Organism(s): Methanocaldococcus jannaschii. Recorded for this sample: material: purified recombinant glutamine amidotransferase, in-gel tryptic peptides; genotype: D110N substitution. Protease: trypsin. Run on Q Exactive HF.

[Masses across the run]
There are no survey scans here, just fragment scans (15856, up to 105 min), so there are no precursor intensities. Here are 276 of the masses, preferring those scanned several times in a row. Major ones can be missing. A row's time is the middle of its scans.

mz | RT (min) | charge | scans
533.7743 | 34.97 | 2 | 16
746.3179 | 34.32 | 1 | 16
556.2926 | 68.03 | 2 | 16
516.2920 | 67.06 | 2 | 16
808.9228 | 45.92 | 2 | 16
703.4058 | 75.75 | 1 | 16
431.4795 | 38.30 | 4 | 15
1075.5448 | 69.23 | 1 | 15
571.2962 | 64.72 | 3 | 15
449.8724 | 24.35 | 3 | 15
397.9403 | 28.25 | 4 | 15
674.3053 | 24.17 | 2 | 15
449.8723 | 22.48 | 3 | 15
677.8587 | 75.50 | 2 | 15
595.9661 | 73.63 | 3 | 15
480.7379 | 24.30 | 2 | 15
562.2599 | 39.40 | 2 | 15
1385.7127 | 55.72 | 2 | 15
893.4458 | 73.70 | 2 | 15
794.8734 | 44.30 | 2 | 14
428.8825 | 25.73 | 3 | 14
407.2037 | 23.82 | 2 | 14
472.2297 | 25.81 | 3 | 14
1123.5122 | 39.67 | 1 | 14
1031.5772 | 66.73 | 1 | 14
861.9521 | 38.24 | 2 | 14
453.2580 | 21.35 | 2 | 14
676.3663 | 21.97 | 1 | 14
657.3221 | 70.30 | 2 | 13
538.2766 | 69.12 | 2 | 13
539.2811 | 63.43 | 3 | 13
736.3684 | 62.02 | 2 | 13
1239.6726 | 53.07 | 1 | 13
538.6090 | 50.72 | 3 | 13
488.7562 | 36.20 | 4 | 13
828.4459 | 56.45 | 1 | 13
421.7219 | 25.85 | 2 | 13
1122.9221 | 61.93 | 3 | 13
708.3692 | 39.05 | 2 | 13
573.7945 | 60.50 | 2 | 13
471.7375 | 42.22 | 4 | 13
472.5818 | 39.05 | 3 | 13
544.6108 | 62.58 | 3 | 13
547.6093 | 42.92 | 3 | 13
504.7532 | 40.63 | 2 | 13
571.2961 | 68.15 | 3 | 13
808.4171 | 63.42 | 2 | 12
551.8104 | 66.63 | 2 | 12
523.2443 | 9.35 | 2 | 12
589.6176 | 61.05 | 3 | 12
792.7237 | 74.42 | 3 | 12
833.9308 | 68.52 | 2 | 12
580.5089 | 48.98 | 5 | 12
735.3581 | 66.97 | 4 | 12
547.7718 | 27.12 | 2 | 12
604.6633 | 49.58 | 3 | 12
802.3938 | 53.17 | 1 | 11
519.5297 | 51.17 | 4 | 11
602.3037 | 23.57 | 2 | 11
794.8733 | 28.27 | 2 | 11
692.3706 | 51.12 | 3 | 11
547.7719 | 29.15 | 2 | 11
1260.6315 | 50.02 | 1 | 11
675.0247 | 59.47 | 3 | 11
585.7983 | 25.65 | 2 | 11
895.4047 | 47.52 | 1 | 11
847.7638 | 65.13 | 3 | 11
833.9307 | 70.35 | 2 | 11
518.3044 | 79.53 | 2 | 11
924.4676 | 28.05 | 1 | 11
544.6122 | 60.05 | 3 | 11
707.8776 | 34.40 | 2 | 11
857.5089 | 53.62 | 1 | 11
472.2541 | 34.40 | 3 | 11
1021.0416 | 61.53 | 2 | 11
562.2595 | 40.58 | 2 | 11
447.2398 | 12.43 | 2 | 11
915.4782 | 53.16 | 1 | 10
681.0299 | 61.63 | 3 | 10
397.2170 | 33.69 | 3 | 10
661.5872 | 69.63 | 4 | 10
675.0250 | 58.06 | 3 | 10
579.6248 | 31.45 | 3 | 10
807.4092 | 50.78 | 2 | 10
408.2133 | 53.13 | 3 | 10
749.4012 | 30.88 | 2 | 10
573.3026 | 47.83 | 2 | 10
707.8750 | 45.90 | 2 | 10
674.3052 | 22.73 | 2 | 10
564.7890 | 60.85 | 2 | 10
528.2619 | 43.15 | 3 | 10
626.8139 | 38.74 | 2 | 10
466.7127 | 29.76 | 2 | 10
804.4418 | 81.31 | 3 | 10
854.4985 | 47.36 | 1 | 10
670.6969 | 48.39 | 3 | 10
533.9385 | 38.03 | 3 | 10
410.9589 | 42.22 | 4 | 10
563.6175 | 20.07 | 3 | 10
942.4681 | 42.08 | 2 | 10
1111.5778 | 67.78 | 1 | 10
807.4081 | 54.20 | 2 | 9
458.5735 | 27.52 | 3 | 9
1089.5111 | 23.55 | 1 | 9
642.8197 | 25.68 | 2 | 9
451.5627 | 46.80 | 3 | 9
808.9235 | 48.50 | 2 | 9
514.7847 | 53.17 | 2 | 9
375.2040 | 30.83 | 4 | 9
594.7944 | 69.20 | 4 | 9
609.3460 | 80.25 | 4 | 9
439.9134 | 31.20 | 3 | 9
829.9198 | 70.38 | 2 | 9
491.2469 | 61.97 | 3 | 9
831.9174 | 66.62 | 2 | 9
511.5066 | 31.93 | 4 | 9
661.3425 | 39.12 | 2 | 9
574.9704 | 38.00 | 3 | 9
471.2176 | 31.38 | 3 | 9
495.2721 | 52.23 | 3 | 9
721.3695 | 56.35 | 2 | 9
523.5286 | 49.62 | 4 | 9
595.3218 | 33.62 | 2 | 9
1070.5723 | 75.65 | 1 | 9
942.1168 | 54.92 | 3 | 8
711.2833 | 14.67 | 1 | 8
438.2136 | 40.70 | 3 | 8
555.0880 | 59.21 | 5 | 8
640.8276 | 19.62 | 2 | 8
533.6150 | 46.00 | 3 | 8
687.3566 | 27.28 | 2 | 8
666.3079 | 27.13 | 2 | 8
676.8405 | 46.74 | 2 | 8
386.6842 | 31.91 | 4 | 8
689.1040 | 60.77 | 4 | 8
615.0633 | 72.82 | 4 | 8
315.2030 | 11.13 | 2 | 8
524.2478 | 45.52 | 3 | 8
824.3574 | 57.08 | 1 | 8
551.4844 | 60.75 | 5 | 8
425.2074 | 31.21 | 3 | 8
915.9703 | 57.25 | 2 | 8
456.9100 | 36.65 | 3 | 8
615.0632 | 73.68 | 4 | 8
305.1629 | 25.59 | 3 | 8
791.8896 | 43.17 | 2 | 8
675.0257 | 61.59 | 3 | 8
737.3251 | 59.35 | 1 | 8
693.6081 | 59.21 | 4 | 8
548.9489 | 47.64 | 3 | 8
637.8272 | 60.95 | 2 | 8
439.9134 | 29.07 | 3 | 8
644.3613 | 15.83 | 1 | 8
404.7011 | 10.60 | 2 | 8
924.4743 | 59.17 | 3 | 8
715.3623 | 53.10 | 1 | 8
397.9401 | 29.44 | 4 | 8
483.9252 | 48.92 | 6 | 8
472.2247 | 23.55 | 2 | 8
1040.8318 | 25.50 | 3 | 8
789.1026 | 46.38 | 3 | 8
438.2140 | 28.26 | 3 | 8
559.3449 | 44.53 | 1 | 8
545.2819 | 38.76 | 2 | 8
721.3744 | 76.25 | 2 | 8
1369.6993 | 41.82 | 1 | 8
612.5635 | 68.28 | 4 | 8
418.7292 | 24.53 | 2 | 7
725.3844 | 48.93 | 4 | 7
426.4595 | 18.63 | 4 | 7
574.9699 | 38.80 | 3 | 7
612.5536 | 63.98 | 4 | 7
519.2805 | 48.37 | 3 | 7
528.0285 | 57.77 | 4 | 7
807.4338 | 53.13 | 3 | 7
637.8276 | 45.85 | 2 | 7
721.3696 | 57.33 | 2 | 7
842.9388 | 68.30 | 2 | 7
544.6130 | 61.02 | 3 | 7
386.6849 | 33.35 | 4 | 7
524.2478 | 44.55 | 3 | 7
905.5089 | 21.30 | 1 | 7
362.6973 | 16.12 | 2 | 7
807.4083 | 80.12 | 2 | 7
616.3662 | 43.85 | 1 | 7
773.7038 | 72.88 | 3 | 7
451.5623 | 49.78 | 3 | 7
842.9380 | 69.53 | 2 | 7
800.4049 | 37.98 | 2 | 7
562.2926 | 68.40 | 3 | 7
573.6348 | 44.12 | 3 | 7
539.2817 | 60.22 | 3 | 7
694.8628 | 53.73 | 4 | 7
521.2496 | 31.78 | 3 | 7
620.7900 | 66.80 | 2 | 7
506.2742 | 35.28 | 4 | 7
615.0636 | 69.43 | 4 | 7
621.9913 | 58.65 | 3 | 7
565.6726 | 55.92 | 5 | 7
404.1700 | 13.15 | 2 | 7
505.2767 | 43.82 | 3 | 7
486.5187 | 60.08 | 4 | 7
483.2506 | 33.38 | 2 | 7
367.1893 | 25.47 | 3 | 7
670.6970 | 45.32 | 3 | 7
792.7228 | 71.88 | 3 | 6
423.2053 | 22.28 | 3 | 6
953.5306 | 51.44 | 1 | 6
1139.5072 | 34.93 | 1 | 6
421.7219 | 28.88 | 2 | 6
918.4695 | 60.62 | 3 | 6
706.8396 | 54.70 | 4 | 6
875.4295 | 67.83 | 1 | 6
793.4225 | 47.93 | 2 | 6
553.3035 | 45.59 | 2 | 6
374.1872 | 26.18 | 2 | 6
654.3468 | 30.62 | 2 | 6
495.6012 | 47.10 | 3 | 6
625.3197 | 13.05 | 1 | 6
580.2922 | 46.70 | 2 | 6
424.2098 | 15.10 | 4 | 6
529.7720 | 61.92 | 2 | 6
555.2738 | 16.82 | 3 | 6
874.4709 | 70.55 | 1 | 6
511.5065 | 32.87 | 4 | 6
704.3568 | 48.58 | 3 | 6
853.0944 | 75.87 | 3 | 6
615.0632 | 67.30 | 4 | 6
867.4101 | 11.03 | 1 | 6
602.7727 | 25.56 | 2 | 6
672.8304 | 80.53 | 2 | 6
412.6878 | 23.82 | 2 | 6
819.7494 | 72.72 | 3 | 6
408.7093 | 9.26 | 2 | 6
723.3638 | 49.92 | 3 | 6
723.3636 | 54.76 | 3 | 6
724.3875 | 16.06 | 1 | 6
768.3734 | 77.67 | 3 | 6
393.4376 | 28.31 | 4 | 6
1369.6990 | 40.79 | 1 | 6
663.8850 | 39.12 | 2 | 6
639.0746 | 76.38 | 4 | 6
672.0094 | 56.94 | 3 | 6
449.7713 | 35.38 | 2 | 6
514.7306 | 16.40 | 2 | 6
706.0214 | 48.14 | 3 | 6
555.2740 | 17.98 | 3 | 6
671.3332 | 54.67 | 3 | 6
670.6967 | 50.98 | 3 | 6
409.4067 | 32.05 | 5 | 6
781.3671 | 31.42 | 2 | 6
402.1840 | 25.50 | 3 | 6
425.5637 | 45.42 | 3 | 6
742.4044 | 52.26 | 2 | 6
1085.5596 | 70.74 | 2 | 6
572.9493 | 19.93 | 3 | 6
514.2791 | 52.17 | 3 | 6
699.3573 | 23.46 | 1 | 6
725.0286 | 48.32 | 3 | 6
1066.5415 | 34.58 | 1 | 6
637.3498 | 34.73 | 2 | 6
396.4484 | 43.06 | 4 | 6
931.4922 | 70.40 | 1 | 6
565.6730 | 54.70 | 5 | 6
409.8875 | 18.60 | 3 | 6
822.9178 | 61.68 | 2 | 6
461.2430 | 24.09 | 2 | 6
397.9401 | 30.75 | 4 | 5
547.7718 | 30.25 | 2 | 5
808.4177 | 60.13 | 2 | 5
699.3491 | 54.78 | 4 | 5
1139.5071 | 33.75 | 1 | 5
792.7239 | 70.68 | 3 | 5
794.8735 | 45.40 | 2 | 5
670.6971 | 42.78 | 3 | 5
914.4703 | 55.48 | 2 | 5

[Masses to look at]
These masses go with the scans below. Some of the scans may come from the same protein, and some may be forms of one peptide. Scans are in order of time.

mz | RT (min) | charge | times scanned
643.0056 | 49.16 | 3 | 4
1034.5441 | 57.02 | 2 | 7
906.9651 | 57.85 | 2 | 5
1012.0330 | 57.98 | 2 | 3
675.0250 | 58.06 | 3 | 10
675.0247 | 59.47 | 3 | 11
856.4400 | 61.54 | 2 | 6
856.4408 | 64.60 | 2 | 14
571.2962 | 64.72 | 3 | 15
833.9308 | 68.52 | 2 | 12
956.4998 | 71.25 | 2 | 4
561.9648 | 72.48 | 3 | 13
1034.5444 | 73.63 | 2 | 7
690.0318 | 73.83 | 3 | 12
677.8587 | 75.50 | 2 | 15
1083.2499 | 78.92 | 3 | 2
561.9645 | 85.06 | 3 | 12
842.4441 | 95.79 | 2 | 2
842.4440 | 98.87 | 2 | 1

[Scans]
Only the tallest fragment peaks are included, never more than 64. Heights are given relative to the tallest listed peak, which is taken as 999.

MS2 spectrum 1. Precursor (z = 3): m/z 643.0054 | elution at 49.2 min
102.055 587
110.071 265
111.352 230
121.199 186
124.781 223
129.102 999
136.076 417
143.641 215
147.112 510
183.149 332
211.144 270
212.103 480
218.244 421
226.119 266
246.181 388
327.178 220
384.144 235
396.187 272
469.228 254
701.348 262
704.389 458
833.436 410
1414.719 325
Peak labels: 129.102: y_1-H2O; 102.055: immonium E; 147.112: y_1; 704.389: y_6; 833.436: y_7; 246.181: y_2; 1414.719: y_12; 469.228: PLEE internal
Top candidate: VPNTTPLEEIESNKEVK, 0.90
Source protein: GMP synthase [glutamine-hydrolyzing] subunit A (guaAA, Q58970)

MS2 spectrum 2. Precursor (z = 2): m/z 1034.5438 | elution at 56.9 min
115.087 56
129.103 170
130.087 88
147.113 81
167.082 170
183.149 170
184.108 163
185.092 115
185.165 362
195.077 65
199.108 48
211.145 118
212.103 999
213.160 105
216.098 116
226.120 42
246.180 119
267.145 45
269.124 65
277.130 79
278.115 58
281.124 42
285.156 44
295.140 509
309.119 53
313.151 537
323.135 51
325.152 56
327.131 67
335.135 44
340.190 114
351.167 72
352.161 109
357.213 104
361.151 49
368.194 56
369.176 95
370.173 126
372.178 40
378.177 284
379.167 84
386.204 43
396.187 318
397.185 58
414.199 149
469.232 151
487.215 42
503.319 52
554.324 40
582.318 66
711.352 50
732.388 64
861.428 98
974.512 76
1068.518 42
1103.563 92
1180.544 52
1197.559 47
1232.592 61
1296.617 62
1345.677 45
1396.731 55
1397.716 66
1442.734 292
Against scan 1, this peptide measures about 141.08 Da heavier. Shared peaks include scan 1's y_1 and y_2. Shifted by that mass: scan 1's y_7 to 974.512 (y_8 here).
Peak labels: 313.151: PNT internal; 295.140: PNT-H2O internal; 185.165: a_2; 1442.734: y_12; 129.103: y_1-H2O; 469.232: PLEE internal; 414.199: PNTT internal; 246.180: y_2; 213.160: b_2; 357.213: y_3-H2O; 861.428: y_7; 1103.563: y_9; 130.087: y_1-NH3; 147.113: y_1; 974.512: y_8; 732.388: y_6; 1232.592: y_10; 503.319: y_4; 711.352: PLEEIE internal; 1345.677: y_11; 487.215: ES(+27.99)NK internal; 372.178: LEE internal
Top candidate: IVPNTTPLEEIES(+27.99)NKEVK, 0.85; else none of these, 0.15
Source protein: GMP synthase [glutamine-hydrolyzing] subunit A (guaAA, Q58970)

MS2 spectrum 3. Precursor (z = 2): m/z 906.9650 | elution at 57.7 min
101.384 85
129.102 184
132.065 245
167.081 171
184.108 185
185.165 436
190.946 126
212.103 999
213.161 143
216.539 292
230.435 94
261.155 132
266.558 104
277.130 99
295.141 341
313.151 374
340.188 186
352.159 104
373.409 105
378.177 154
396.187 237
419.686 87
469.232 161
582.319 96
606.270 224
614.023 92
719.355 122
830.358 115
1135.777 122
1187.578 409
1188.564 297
Against scan 2, the neutral mass is about 255.16 Da lighter. Shared peaks include that scan's b_2. Moved by the same mass: that scan's y_7 to 606.270 (y_5 here), y_8 to 719.355 (y_6 here), y_12 to 1187.578 (y_10 here).
Peak labels: 185.165: a_2; 1187.578: y_10; 313.151: PNT internal; 295.141: PNT-H2O internal; 606.270: y_5; 340.188: PLE internal; 469.232: PLEE internal; 213.161: b_2; 719.355: y_6
Top candidate: IVPNTTPLEEIESNKE, 0.90
Source protein: GMP synthase [glutamine-hydrolyzing] subunit A (guaAA, Q58970)

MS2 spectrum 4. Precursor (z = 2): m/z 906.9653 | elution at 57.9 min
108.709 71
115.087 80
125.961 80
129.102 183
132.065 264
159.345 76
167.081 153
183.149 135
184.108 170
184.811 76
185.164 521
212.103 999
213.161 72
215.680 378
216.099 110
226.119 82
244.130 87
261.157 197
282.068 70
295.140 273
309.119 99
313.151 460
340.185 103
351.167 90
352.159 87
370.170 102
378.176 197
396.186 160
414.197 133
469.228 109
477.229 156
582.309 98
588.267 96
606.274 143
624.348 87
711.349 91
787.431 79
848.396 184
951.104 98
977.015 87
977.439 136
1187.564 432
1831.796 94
The same precursor as scan 3 and at about the same time. Recurring here: scan 3's b_2, y_5 and y_10.
Peak labels: 185.164: a_2; 313.151: PNT internal; 1187.564: y_10; 295.140: PNT-H2O internal; 848.396: y_7; 477.229: y_4; 606.274: y_5; 977.439: y_8; 414.197: PNTT internal; 469.228: PLEE internal; 340.185: PLE internal; 582.309: PLEEI internal; 588.267: y_5-H2O; 711.349: PLEEIE internal; 213.161: b_2
Top candidate: IVPNTTPLEEIESNKE, 0.90
Source protein: GMP synthase [glutamine-hydrolyzing] subunit A (guaAA, Q58970)

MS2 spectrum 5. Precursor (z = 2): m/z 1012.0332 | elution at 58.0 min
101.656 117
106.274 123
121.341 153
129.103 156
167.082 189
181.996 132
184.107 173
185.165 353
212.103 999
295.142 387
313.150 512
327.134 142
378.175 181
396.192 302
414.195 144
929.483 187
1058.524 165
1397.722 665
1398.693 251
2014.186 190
Peak labels: 1397.722: y_12; 313.150: PNT internal; 295.142: PNT-H2O internal; 185.165: a_2; 929.483: y_8; 1058.524: y_9; 129.103: y_1-H2O; 414.195: PNTT internal
Top candidate: IVPNTTPLEEIESN(-17.03)KEVK, 0.35; else none of these, 0.65
Source protein: GMP synthase [glutamine-hydrolyzing] subunit A (guaAA, Q58970), if the peptide is right

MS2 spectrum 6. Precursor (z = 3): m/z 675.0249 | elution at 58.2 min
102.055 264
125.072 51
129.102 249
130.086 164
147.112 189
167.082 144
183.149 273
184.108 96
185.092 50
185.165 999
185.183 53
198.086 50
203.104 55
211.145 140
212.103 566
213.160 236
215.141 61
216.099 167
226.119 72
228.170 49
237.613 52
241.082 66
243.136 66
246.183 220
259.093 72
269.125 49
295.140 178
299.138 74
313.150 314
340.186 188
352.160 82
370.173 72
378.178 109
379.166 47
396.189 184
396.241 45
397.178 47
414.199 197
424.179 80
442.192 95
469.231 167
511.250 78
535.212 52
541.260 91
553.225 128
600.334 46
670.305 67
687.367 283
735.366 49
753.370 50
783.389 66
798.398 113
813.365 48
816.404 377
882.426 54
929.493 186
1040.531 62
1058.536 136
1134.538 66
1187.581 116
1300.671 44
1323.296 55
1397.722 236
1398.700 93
Against scan 2, this peptide measures about 45.02 Da lighter. Recurring here: scan 2's b_2, y_1 and y_2. Moved by the same mass: scan 2's y_6 to 687.367, y_7 to 816.404, y_8 to 929.493, y_9 to 1058.536, y_10 to 1187.581.
Peak labels: 185.165: a_2; 816.404: y_7; 313.150: PNT internal; 687.367: y_6; 102.055: immonium E; 129.102: y_1-H2O; 213.160: b_2; 1397.722: y_12; 246.183: y_2; 414.199: PNTT internal; 147.112: y_1; 340.186: PLE internal; 929.493: y_8; 295.140: PNT-H2O internal; 469.231: PLEE internal; 130.086: y_1-NH3; 1058.536: y_9; 1187.581: y_10; 798.398: y_7-H2O; 442.192: ESN(-17.03)K internal; 511.250: PNTTP internal; 1040.531: y_9-H2O; 228.170: y_2-H2O; 600.334: y_5; 1300.671: y_11
Top candidate: IVPNTTPLEEIESN(-17.03)KEVK, 0.65; else none of these, 0.35
Source protein: GMP synthase [glutamine-hydrolyzing] subunit A (guaAA, Q58970), if the peptide is right

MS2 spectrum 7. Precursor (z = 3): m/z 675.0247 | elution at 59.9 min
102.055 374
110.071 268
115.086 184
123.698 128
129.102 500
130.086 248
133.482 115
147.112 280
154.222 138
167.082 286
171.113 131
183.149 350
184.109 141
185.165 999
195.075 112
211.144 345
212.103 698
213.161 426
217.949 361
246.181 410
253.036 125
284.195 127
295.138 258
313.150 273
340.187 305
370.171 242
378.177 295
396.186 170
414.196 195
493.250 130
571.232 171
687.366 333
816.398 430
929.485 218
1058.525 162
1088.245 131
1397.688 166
Peak labels: 185.165: a_2; 129.102: y_1-H2O; 816.398: y_7; 213.161: b_2; 246.181: y_2; 102.055: immonium E; 687.366: y_6; 340.187: PLE internal; 147.112: y_1; 313.150: PNT internal; 295.138: PNT-H2O internal; 130.086: y_1-NH3; 929.485: y_8; 414.196: PNTT internal; 1058.525: y_9
Top candidate: IVPNTTPLEEIESN(-17.03)KEVK, 0.35; else none of these, 0.65
Source protein: GMP synthase [glutamine-hydrolyzing] subunit A (guaAA, Q58970), if the peptide is right

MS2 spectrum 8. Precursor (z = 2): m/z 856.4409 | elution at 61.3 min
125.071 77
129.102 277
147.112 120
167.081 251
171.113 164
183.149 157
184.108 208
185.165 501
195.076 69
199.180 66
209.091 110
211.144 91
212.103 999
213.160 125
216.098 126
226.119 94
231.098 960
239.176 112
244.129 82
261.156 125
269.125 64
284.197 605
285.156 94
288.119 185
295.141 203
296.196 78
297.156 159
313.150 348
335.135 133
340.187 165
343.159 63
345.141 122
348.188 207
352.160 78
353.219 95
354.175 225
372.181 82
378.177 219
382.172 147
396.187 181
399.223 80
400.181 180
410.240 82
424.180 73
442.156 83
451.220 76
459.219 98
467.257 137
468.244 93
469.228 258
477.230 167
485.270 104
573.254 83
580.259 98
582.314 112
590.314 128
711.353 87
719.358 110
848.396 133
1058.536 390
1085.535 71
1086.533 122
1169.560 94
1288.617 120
Peak labels: 185.165: a_2; 1058.536: y_9; 313.150: PNT internal; 129.102: y_1-H2O; 469.228: T(+27.99)PLE internal; 348.188: y_3; 295.141: PNT-H2O internal; 477.230: y_4; 340.187: T(+27.99)PL internal; 848.396: y_7; 590.314: y_5; 261.156: y_2; 213.160: b_2; 345.141: NTT(+27.99) internal; 1288.617: y_11; 147.112: y_1; 582.314: PLEEI internal; 719.358: y_6; 459.219: y_4-H2O; 1169.560: y_10-H2O; 711.353: PLEEIE internal; 244.129: y_2-NH3
Top candidate: IVPNTT(+27.99)PLEEIESNK, 0.70; else IVPNT(+27.99)TPLEEIESNK, 0.15
The peaks do not settle the modification site.
Source protein: GMP synthase [glutamine-hydrolyzing] subunit A (guaAA, Q58970)

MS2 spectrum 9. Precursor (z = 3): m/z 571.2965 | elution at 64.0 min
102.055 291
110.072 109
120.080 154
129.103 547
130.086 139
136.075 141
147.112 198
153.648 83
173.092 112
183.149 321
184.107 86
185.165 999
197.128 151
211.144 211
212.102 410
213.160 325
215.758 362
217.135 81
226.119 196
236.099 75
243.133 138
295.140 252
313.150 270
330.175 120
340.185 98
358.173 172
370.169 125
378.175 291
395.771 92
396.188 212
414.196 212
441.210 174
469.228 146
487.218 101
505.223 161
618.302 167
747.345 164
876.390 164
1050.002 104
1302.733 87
Peak labels: 185.165: a_2; 129.103: y_1-H2O; 213.160: b_2; 102.055: immonium E; 313.150: PNT internal; 295.140: PNT-H2O internal; 414.196: PNTT internal; 147.112: y_1; 358.173: y_3-H2O; 618.302: y_5; 876.390: y_7; 747.345: y_6; 505.223: y_4; 469.228: PLEE internal; 130.086: y_1-NH3; 487.218: y_4-H2O; 340.185: PLE internal
Top candidate: IVPNTTPLEEIES(+27.99)NK, 0.35; else none of these, 0.65
Source protein: GMP synthase [glutamine-hydrolyzing] subunit A (guaAA, Q58970), if the peptide is right

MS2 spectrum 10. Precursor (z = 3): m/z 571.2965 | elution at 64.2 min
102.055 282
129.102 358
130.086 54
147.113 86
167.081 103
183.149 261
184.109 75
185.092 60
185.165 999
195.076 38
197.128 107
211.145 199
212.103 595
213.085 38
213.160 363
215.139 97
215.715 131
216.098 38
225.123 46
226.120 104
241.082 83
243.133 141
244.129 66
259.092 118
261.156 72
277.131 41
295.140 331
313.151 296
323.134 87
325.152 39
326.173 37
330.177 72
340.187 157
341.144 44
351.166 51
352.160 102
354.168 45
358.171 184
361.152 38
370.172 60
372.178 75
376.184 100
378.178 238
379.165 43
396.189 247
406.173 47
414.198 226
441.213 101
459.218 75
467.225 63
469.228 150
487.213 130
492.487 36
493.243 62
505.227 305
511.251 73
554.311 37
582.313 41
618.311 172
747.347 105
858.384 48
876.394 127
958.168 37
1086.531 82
Relative to scan 2, the neutral mass is about 356.21 Da lighter. The peaks in common include scan 2's b_2 and y_1. Moved by the same mass: that scan's y_6 to 376.184 (y_3 here), y_7 to 505.227 (y_4 here), y_8 to 618.311 (y_5 here), y_9 to 747.347 (y_6 here), y_10 to 876.394 (y_7 here).
Peak labels: 185.165: a_2; 213.160: b_2; 129.102: y_1-H2O; 295.140: PNT-H2O internal; 505.227: y_4; 313.151: PNT internal; 102.055: immonium E; 414.198: PNTT internal; 358.171: y_3-H2O; 618.311: y_5; 340.187: PLE internal; 469.228: PLEE internal; 487.213: y_4-H2O; 876.394: y_7; 747.347: y_6; 376.184: y_3; 147.113: y_1; 1086.531: y_9; 372.178: LEE internal; 511.251: PNTTP internal; 261.156: y_2; 244.129: y_2-NH3; 130.086: y_1-NH3; 858.384: y_7-H2O; 354.168: LEE-H2O internal; 582.313: PLEEI internal
Top candidate: IVPNTTPLEEIES(+27.99)NK, 0.90
Source protein: GMP synthase [glutamine-hydrolyzing] subunit A (guaAA, Q58970)

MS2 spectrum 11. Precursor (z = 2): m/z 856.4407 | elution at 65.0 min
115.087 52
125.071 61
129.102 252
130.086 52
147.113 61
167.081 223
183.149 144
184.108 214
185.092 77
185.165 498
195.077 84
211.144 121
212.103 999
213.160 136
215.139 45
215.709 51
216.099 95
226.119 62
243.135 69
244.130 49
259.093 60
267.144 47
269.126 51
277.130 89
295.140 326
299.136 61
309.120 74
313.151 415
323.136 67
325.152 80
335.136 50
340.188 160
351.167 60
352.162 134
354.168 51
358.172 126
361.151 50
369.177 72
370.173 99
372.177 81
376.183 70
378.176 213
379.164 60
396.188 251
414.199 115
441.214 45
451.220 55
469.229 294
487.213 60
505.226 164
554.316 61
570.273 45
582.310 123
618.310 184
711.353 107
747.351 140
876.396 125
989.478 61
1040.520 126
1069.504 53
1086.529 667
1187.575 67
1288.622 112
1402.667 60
The same neutral mass as scan 10, in a different charge state. The peaks in common include scan 10's b_2, y_1, y_3, y_4, y_5, y_6, y_7 and y_9.
Peak labels: 1086.529: y_9; 185.165: a_2; 313.151: PNT internal; 295.140: PNT-H2O internal; 469.229: PLEE internal; 129.102: y_1-H2O; 618.310: y_5; 505.226: y_4; 340.188: PLE internal; 747.351: y_6; 213.160: b_2; 358.172: y_3-H2O; 876.396: y_7; 582.310: PLEEI internal; 414.199: PNTT internal; 1288.622: y_11; 711.353: PLEEIE internal; 372.177: LEE internal; 376.183: y_3; 1187.575: y_10; 147.113: y_1; 989.478: y_8; 487.213: y_4-H2O; 1402.667: y_12; 1069.504: y_9-NH3; 130.086: y_1-NH3; 354.168: LEE-H2O internal; 244.130: y_2-NH3
Top candidate: IVPNTTPLEEIES(+27.99)NK, 0.90
Source protein: GMP synthase [glutamine-hydrolyzing] subunit A (guaAA, Q58970)

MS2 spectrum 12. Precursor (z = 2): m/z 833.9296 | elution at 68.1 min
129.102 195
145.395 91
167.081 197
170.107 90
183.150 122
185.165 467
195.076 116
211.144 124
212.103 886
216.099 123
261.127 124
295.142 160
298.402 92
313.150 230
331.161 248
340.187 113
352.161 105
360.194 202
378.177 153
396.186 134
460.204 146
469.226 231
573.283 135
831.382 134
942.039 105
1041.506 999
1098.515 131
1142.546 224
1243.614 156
Against scan 11, this peptide measures about 45.02 Da lighter. Moved by the same mass: that scan's y_3 to 331.161, y_4 to 460.204, y_5 to 573.283, y_7 to 831.382, y_9 to 1041.506.
Peak labels: 1041.506: y_9; 212.103: PN internal; 185.165: a_2; 331.161: y_3; 469.226: PLEE internal; 313.150: y_3-H2O; 1142.546: y_10; 129.102: y_1-H2O; 1243.614: y_11; 460.204: y_4; 573.283: y_5; 831.382: y_7; 211.144: PL internal; 216.099: NT internal; 183.150: PL-CO internal; 340.187: PLE internal
Top candidate: IVPNTTPLEEIESN(-17.03)K, 0.75; else none of these, 0.25
Source protein: GMP synthase [glutamine-hydrolyzing] subunit A (guaAA, Q58970), if the peptide is right

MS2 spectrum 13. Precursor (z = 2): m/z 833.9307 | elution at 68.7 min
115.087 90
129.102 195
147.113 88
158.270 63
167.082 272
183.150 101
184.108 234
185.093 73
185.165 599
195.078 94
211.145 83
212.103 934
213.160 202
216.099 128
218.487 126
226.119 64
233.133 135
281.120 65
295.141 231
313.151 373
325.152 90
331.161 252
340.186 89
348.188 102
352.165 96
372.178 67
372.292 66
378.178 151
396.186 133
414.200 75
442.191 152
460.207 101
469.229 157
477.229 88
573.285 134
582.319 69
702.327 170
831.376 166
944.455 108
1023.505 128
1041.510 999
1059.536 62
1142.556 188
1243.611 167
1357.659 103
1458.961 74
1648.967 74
Peak labels: nothing assigned
Top candidate: unidentified

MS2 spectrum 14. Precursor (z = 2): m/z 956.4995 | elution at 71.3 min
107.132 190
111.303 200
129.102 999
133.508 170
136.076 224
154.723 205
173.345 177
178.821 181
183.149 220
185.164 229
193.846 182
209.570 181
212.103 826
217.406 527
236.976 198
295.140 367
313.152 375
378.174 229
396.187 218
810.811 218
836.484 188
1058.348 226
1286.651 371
Peak labels: 1286.651: y_11; 185.164: a_2; 836.484: b_8
Top candidate: IVPNTTPLEEIESNKEV, 0.60; else none of these, 0.40
Source protein: GMP synthase [glutamine-hydrolyzing] subunit A (guaAA, Q58970), if the peptide is right

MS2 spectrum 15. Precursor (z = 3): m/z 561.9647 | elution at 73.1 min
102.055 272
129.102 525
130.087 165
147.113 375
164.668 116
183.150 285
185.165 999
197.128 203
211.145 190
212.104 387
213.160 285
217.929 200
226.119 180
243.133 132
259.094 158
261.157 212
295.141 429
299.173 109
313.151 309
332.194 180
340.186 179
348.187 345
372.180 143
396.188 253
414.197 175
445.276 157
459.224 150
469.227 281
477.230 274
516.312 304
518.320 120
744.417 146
Against scan 11, this peptide measures about 27.99 Da lighter. The peaks in common include that scan's b_2 and y_1. Moved by the same mass: that scan's y_3 to 348.187, y_4 to 477.230.
Peak labels: 185.165: a_2; 129.102: y_1-H2O; 295.141: PNT-H2O internal; 147.113: y_1; 348.187: y_3; 313.151: PNT internal; 213.160: b_2; 469.227: PLEE internal; 477.230: y_4; 102.055: immonium E; 261.157: y_2; 340.186: PLE internal; 414.197: PNTT internal; 130.087: y_1-NH3; 459.224: y_4-H2O
Top candidate: IVPNTTPLEEIESNK, 0.90
Source protein: GMP synthase [glutamine-hydrolyzing] subunit A (guaAA, Q58970)

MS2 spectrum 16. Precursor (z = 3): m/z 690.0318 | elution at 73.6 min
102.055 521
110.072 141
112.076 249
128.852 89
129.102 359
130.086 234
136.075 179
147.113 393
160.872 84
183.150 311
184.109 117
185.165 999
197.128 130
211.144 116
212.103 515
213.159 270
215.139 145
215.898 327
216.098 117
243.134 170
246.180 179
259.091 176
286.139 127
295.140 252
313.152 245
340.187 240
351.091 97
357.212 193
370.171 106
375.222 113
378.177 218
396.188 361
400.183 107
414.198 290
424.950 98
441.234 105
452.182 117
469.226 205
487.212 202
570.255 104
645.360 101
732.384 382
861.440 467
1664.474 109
Peak labels: 185.165: a_2; 102.055: immonium E; 861.440: y_7; 147.113: y_1; 732.384: y_6; 129.102: y_1-H2O; 414.198: PNTT internal; 213.159: b_2; 295.140: PNT-H2O internal; 313.152: PNT internal; 340.187: PLE internal; 130.086: y_1-NH3; 469.226: PLEE internal; 487.212: ESNK(+27.99) internal; 357.212: y_3-H2O; 246.180: y_2; 375.222: y_3; 400.183: NK(+27.99)E internal; 441.234: TPLE internal; 645.360: y_5
Top candidate: IVPNTTPLEEIESNK(+27.99)EVK, 0.40; else none of these, 0.60
Source protein: GMP synthase [glutamine-hydrolyzing] subunit A (guaAA, Q58970), if the peptide is right

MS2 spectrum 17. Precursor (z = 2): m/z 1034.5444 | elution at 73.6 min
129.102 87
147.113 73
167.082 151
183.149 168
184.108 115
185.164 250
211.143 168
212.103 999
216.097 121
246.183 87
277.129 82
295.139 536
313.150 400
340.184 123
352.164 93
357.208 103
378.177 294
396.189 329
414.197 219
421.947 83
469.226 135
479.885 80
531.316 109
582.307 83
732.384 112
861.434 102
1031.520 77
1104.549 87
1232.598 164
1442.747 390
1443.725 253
Peak labels: 295.139: PNT-H2O internal; 313.150: PNT internal; 1442.747: y_12; 185.164: a_2; 414.197: PNTT internal; 1232.598: y_10; 732.384: y_6; 531.316: y_4; 357.208: y_3-H2O; 861.434: y_7; 246.183: y_2; 129.102: y_1-H2O; 147.113: y_1
Top candidate: IVPNTTPLEEIESNK(+27.99)EVK, 0.35; else none of these, 0.65
Source protein: GMP synthase [glutamine-hydrolyzing] subunit A (guaAA, Q58970), if the peptide is right

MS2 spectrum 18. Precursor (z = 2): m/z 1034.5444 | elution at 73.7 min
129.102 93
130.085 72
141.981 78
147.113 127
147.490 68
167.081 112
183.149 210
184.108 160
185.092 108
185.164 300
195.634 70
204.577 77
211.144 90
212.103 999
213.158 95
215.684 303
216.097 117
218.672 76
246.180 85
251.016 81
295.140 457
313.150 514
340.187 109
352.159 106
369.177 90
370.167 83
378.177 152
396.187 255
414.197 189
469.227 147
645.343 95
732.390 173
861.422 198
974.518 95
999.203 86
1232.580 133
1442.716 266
Peak labels: 313.150: PNT internal; 295.140: PNT-H2O internal; 185.164: a_2; 1442.716: y_12; 861.422: y_7; 414.197: PNTT internal; 732.390: y_6; 469.227: PLEE internal; 1232.580: y_10; 147.113: y_1; 340.187: PLE internal; 974.518: y_8; 213.158: b_2; 129.102: y_1-H2O; 246.180: y_2; 130.085: y_1-NH3
Top candidate: IVPNTTPLEEIESNK(+27.99)EVK, 0.25; else IVPNTTPLEEIES(+27.99)NKEVK, 0.15; else none of these, 0.60
The peaks do not settle the modification site.
Source protein: GMP synthase [glutamine-hydrolyzing] subunit A (guaAA, Q58970), if the peptide is right

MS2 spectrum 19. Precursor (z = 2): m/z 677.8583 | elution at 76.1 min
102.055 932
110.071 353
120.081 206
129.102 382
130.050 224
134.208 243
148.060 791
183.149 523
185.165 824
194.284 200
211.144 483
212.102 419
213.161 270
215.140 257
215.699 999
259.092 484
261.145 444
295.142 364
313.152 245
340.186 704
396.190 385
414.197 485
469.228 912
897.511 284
Against scan 3, this peptide measures about 458.21 Da lighter. Recurring here: scan 3's b_2. Moved by the same mass: scan 3's y_5 to 148.060 (y_1 here), y_6 to 261.145 (y_2 here).
Peak labels: 102.055: immonium E; 469.228: PLEE internal; 185.165: a_2; 148.060: y_1; 340.186: PLE internal; 414.197: PNTT internal; 261.145: y_2; 295.142: PNT-H2O internal; 213.161: b_2; 313.152: PNT internal; 130.050: y_1-H2O
Top candidate: IVPNTTPLEEIE, 0.80; else none of these, 0.20
Source protein: GMP synthase [glutamine-hydrolyzing] subunit A (guaAA, Q58970), if the peptide is right

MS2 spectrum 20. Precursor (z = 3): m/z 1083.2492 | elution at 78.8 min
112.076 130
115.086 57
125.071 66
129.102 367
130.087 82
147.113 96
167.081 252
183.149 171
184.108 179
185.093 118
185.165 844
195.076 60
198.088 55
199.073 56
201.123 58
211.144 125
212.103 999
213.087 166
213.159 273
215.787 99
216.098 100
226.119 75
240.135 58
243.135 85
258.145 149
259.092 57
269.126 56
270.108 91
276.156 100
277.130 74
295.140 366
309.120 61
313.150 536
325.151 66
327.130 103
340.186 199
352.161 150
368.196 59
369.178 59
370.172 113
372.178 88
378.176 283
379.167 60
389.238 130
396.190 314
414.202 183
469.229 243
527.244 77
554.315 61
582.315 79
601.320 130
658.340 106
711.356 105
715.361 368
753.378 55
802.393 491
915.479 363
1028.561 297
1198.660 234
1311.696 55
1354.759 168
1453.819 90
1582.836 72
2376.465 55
Peak labels: 212.103: GGP internal; 185.165: a_2; 313.150: PNT internal; 802.393: y_8; 715.361: y_7; 129.102: y_1-H2O; 295.140: PNT-H2O internal; 915.479: y_9; 1028.561: y_10; 213.159: b_2; 469.229: PLEE internal; 1198.660: y_12; 340.186: PLE internal; 1354.759: y_13; 258.145: y_2-H2O; 389.238: y_3; 601.320: y_5; 658.340: y_6; 711.356: PLEEIE internal; 327.130: GGPD internal; 276.156: y_2; 147.113: y_1; 270.108: GPD internal; 1453.819: y_14; 372.178: LEE internal; 130.087: y_1-NH3; 582.315: PLEEI internal; 1311.696: y_24²⁺
Top candidate: IVPNTTPLEEIESNKEVK(+27.99)GIILSGGPDIEK, 0.40; else none of these, 0.60
Source protein: GMP synthase [glutamine-hydrolyzing] subunit A (guaAA, Q58970), if the peptide is right

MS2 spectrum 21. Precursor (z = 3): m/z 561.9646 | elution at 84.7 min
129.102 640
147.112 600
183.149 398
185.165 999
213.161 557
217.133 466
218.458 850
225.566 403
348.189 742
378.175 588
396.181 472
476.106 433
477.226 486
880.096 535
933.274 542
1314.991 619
The same precursor as scan 15, but 12 min later. Shared peaks include that scan's b_2, y_1, y_3 and y_4.
Peak labels: 185.165: a_2; 348.189: y_3; 129.102: y_1-H2O; 147.112: y_1; 213.161: b_2; 477.226: y_4
Top candidate: IVPNTTPLEEIESNK, 0.90
Source protein: GMP synthase [glutamine-hydrolyzing] subunit A (guaAA, Q58970)

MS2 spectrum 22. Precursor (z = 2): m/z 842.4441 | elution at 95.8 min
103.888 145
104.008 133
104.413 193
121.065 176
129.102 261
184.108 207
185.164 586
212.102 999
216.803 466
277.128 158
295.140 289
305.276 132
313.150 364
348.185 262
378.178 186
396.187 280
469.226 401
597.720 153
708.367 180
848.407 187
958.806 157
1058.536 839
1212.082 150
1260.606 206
Relative to scan 11, the neutral mass is about 27.99 Da lighter. Moved by the same mass: scan 11's y_3 to 348.185, y_7 to 848.407, y_9 to 1058.536.
Peak labels: 1058.536: y_9; 185.164: a_2; 469.226: PLEE internal; 313.150: PNT internal; 295.140: PNT-H2O internal; 348.185: y_3; 129.102: y_1-H2O; 848.407: y_7
Top candidate: IVPNTTPLEEIESNK, 0.60; else none of these, 0.40
Source protein: GMP synthase [glutamine-hydrolyzing] subunit A (guaAA, Q58970), if the peptide is right

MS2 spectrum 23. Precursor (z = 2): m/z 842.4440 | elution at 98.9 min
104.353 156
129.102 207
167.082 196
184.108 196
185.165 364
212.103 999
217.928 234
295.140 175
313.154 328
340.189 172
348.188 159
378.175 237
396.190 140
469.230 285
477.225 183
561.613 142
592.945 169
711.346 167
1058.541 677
Against scan 11, this peptide measures about 27.99 Da lighter. Moved by the same mass: that scan's y_3 to 348.188, y_4 to 477.225, y_9 to 1058.541.
Peak labels: 1058.541: y_9; 185.165: a_2; 313.154: PNT internal; 469.230: PLEE internal; 129.102: y_1-H2O; 477.225: y_4; 295.140: PNT-H2O internal; 340.189: PLE internal; 348.188: y_3
Top candidate: IVPNTTPLEEIESNK, 0.60; else none of these, 0.40
Source protein: GMP synthase [glutamine-hydrolyzing] subunit A (guaAA, Q58970), if the peptide is right

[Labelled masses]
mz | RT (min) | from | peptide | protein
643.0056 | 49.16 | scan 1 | VPNTTPLEEIESNKEVK | guaAA
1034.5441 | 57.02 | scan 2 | IVPNTTPLEEIES(+27.99)NKEVK | guaAA
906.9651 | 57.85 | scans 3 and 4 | IVPNTTPLEEIESNKE | guaAA
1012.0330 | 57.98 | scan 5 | IVPNTTPLEEIESN(-17.03)KEVK (only a guess) | guaAA, if the peptide is right
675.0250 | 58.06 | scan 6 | IVPNTTPLEEIESN(-17.03)KEVK (uncertain) | guaAA, if the peptide is right
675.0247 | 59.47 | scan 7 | IVPNTTPLEEIESN(-17.03)KEVK (only a guess) | guaAA, if the peptide is right
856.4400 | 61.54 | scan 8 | IVPNTT(+27.99)PLEEIESNK (site uncertain) | guaAA
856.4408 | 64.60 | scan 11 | IVPNTTPLEEIES(+27.99)NK | guaAA
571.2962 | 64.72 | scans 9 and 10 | IVPNTTPLEEIES(+27.99)NK | guaAA
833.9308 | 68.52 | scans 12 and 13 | IVPNTTPLEEIESN(-17.03)K (uncertain) | guaAA, if the peptide is right
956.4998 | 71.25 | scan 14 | IVPNTTPLEEIESNKEV (uncertain) | guaAA, if the peptide is right
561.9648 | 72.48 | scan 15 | IVPNTTPLEEIESNK | guaAA
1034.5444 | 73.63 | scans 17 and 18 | IVPNTTPLEEIESNK(+27.99)EVK (only a guess) | guaAA, if the peptide is right
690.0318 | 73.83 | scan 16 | IVPNTTPLEEIESNK(+27.99)EVK (only a guess) | guaAA, if the peptide is right
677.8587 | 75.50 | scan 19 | IVPNTTPLEEIE (uncertain) | guaAA, if the peptide is right
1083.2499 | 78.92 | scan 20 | IVPNTTPLEEIESNKEVK(+27.99)GIILSGGPDIEK (only a guess) | guaAA, if the peptide is right
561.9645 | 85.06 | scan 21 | IVPNTTPLEEIESNK | guaAA
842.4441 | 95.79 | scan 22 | IVPNTTPLEEIESNK (uncertain) | guaAA, if the peptide is right
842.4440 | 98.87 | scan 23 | IVPNTTPLEEIESNK (uncertain) | guaAA, if the peptide is right

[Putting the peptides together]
- Scans 1, 2, 3, 4, 8, 10, 11, 15 and 21: 4 peptides of GMP synthase [glutamine-hydrolyzing] subunit A (guaAA, Q58970). These scans cover residues 28-45 of its 188 residues. Scans 5, 6, 7, 9, 12, 14, 16, 17, 18, 19, 20, 22 and 23 may belong here too.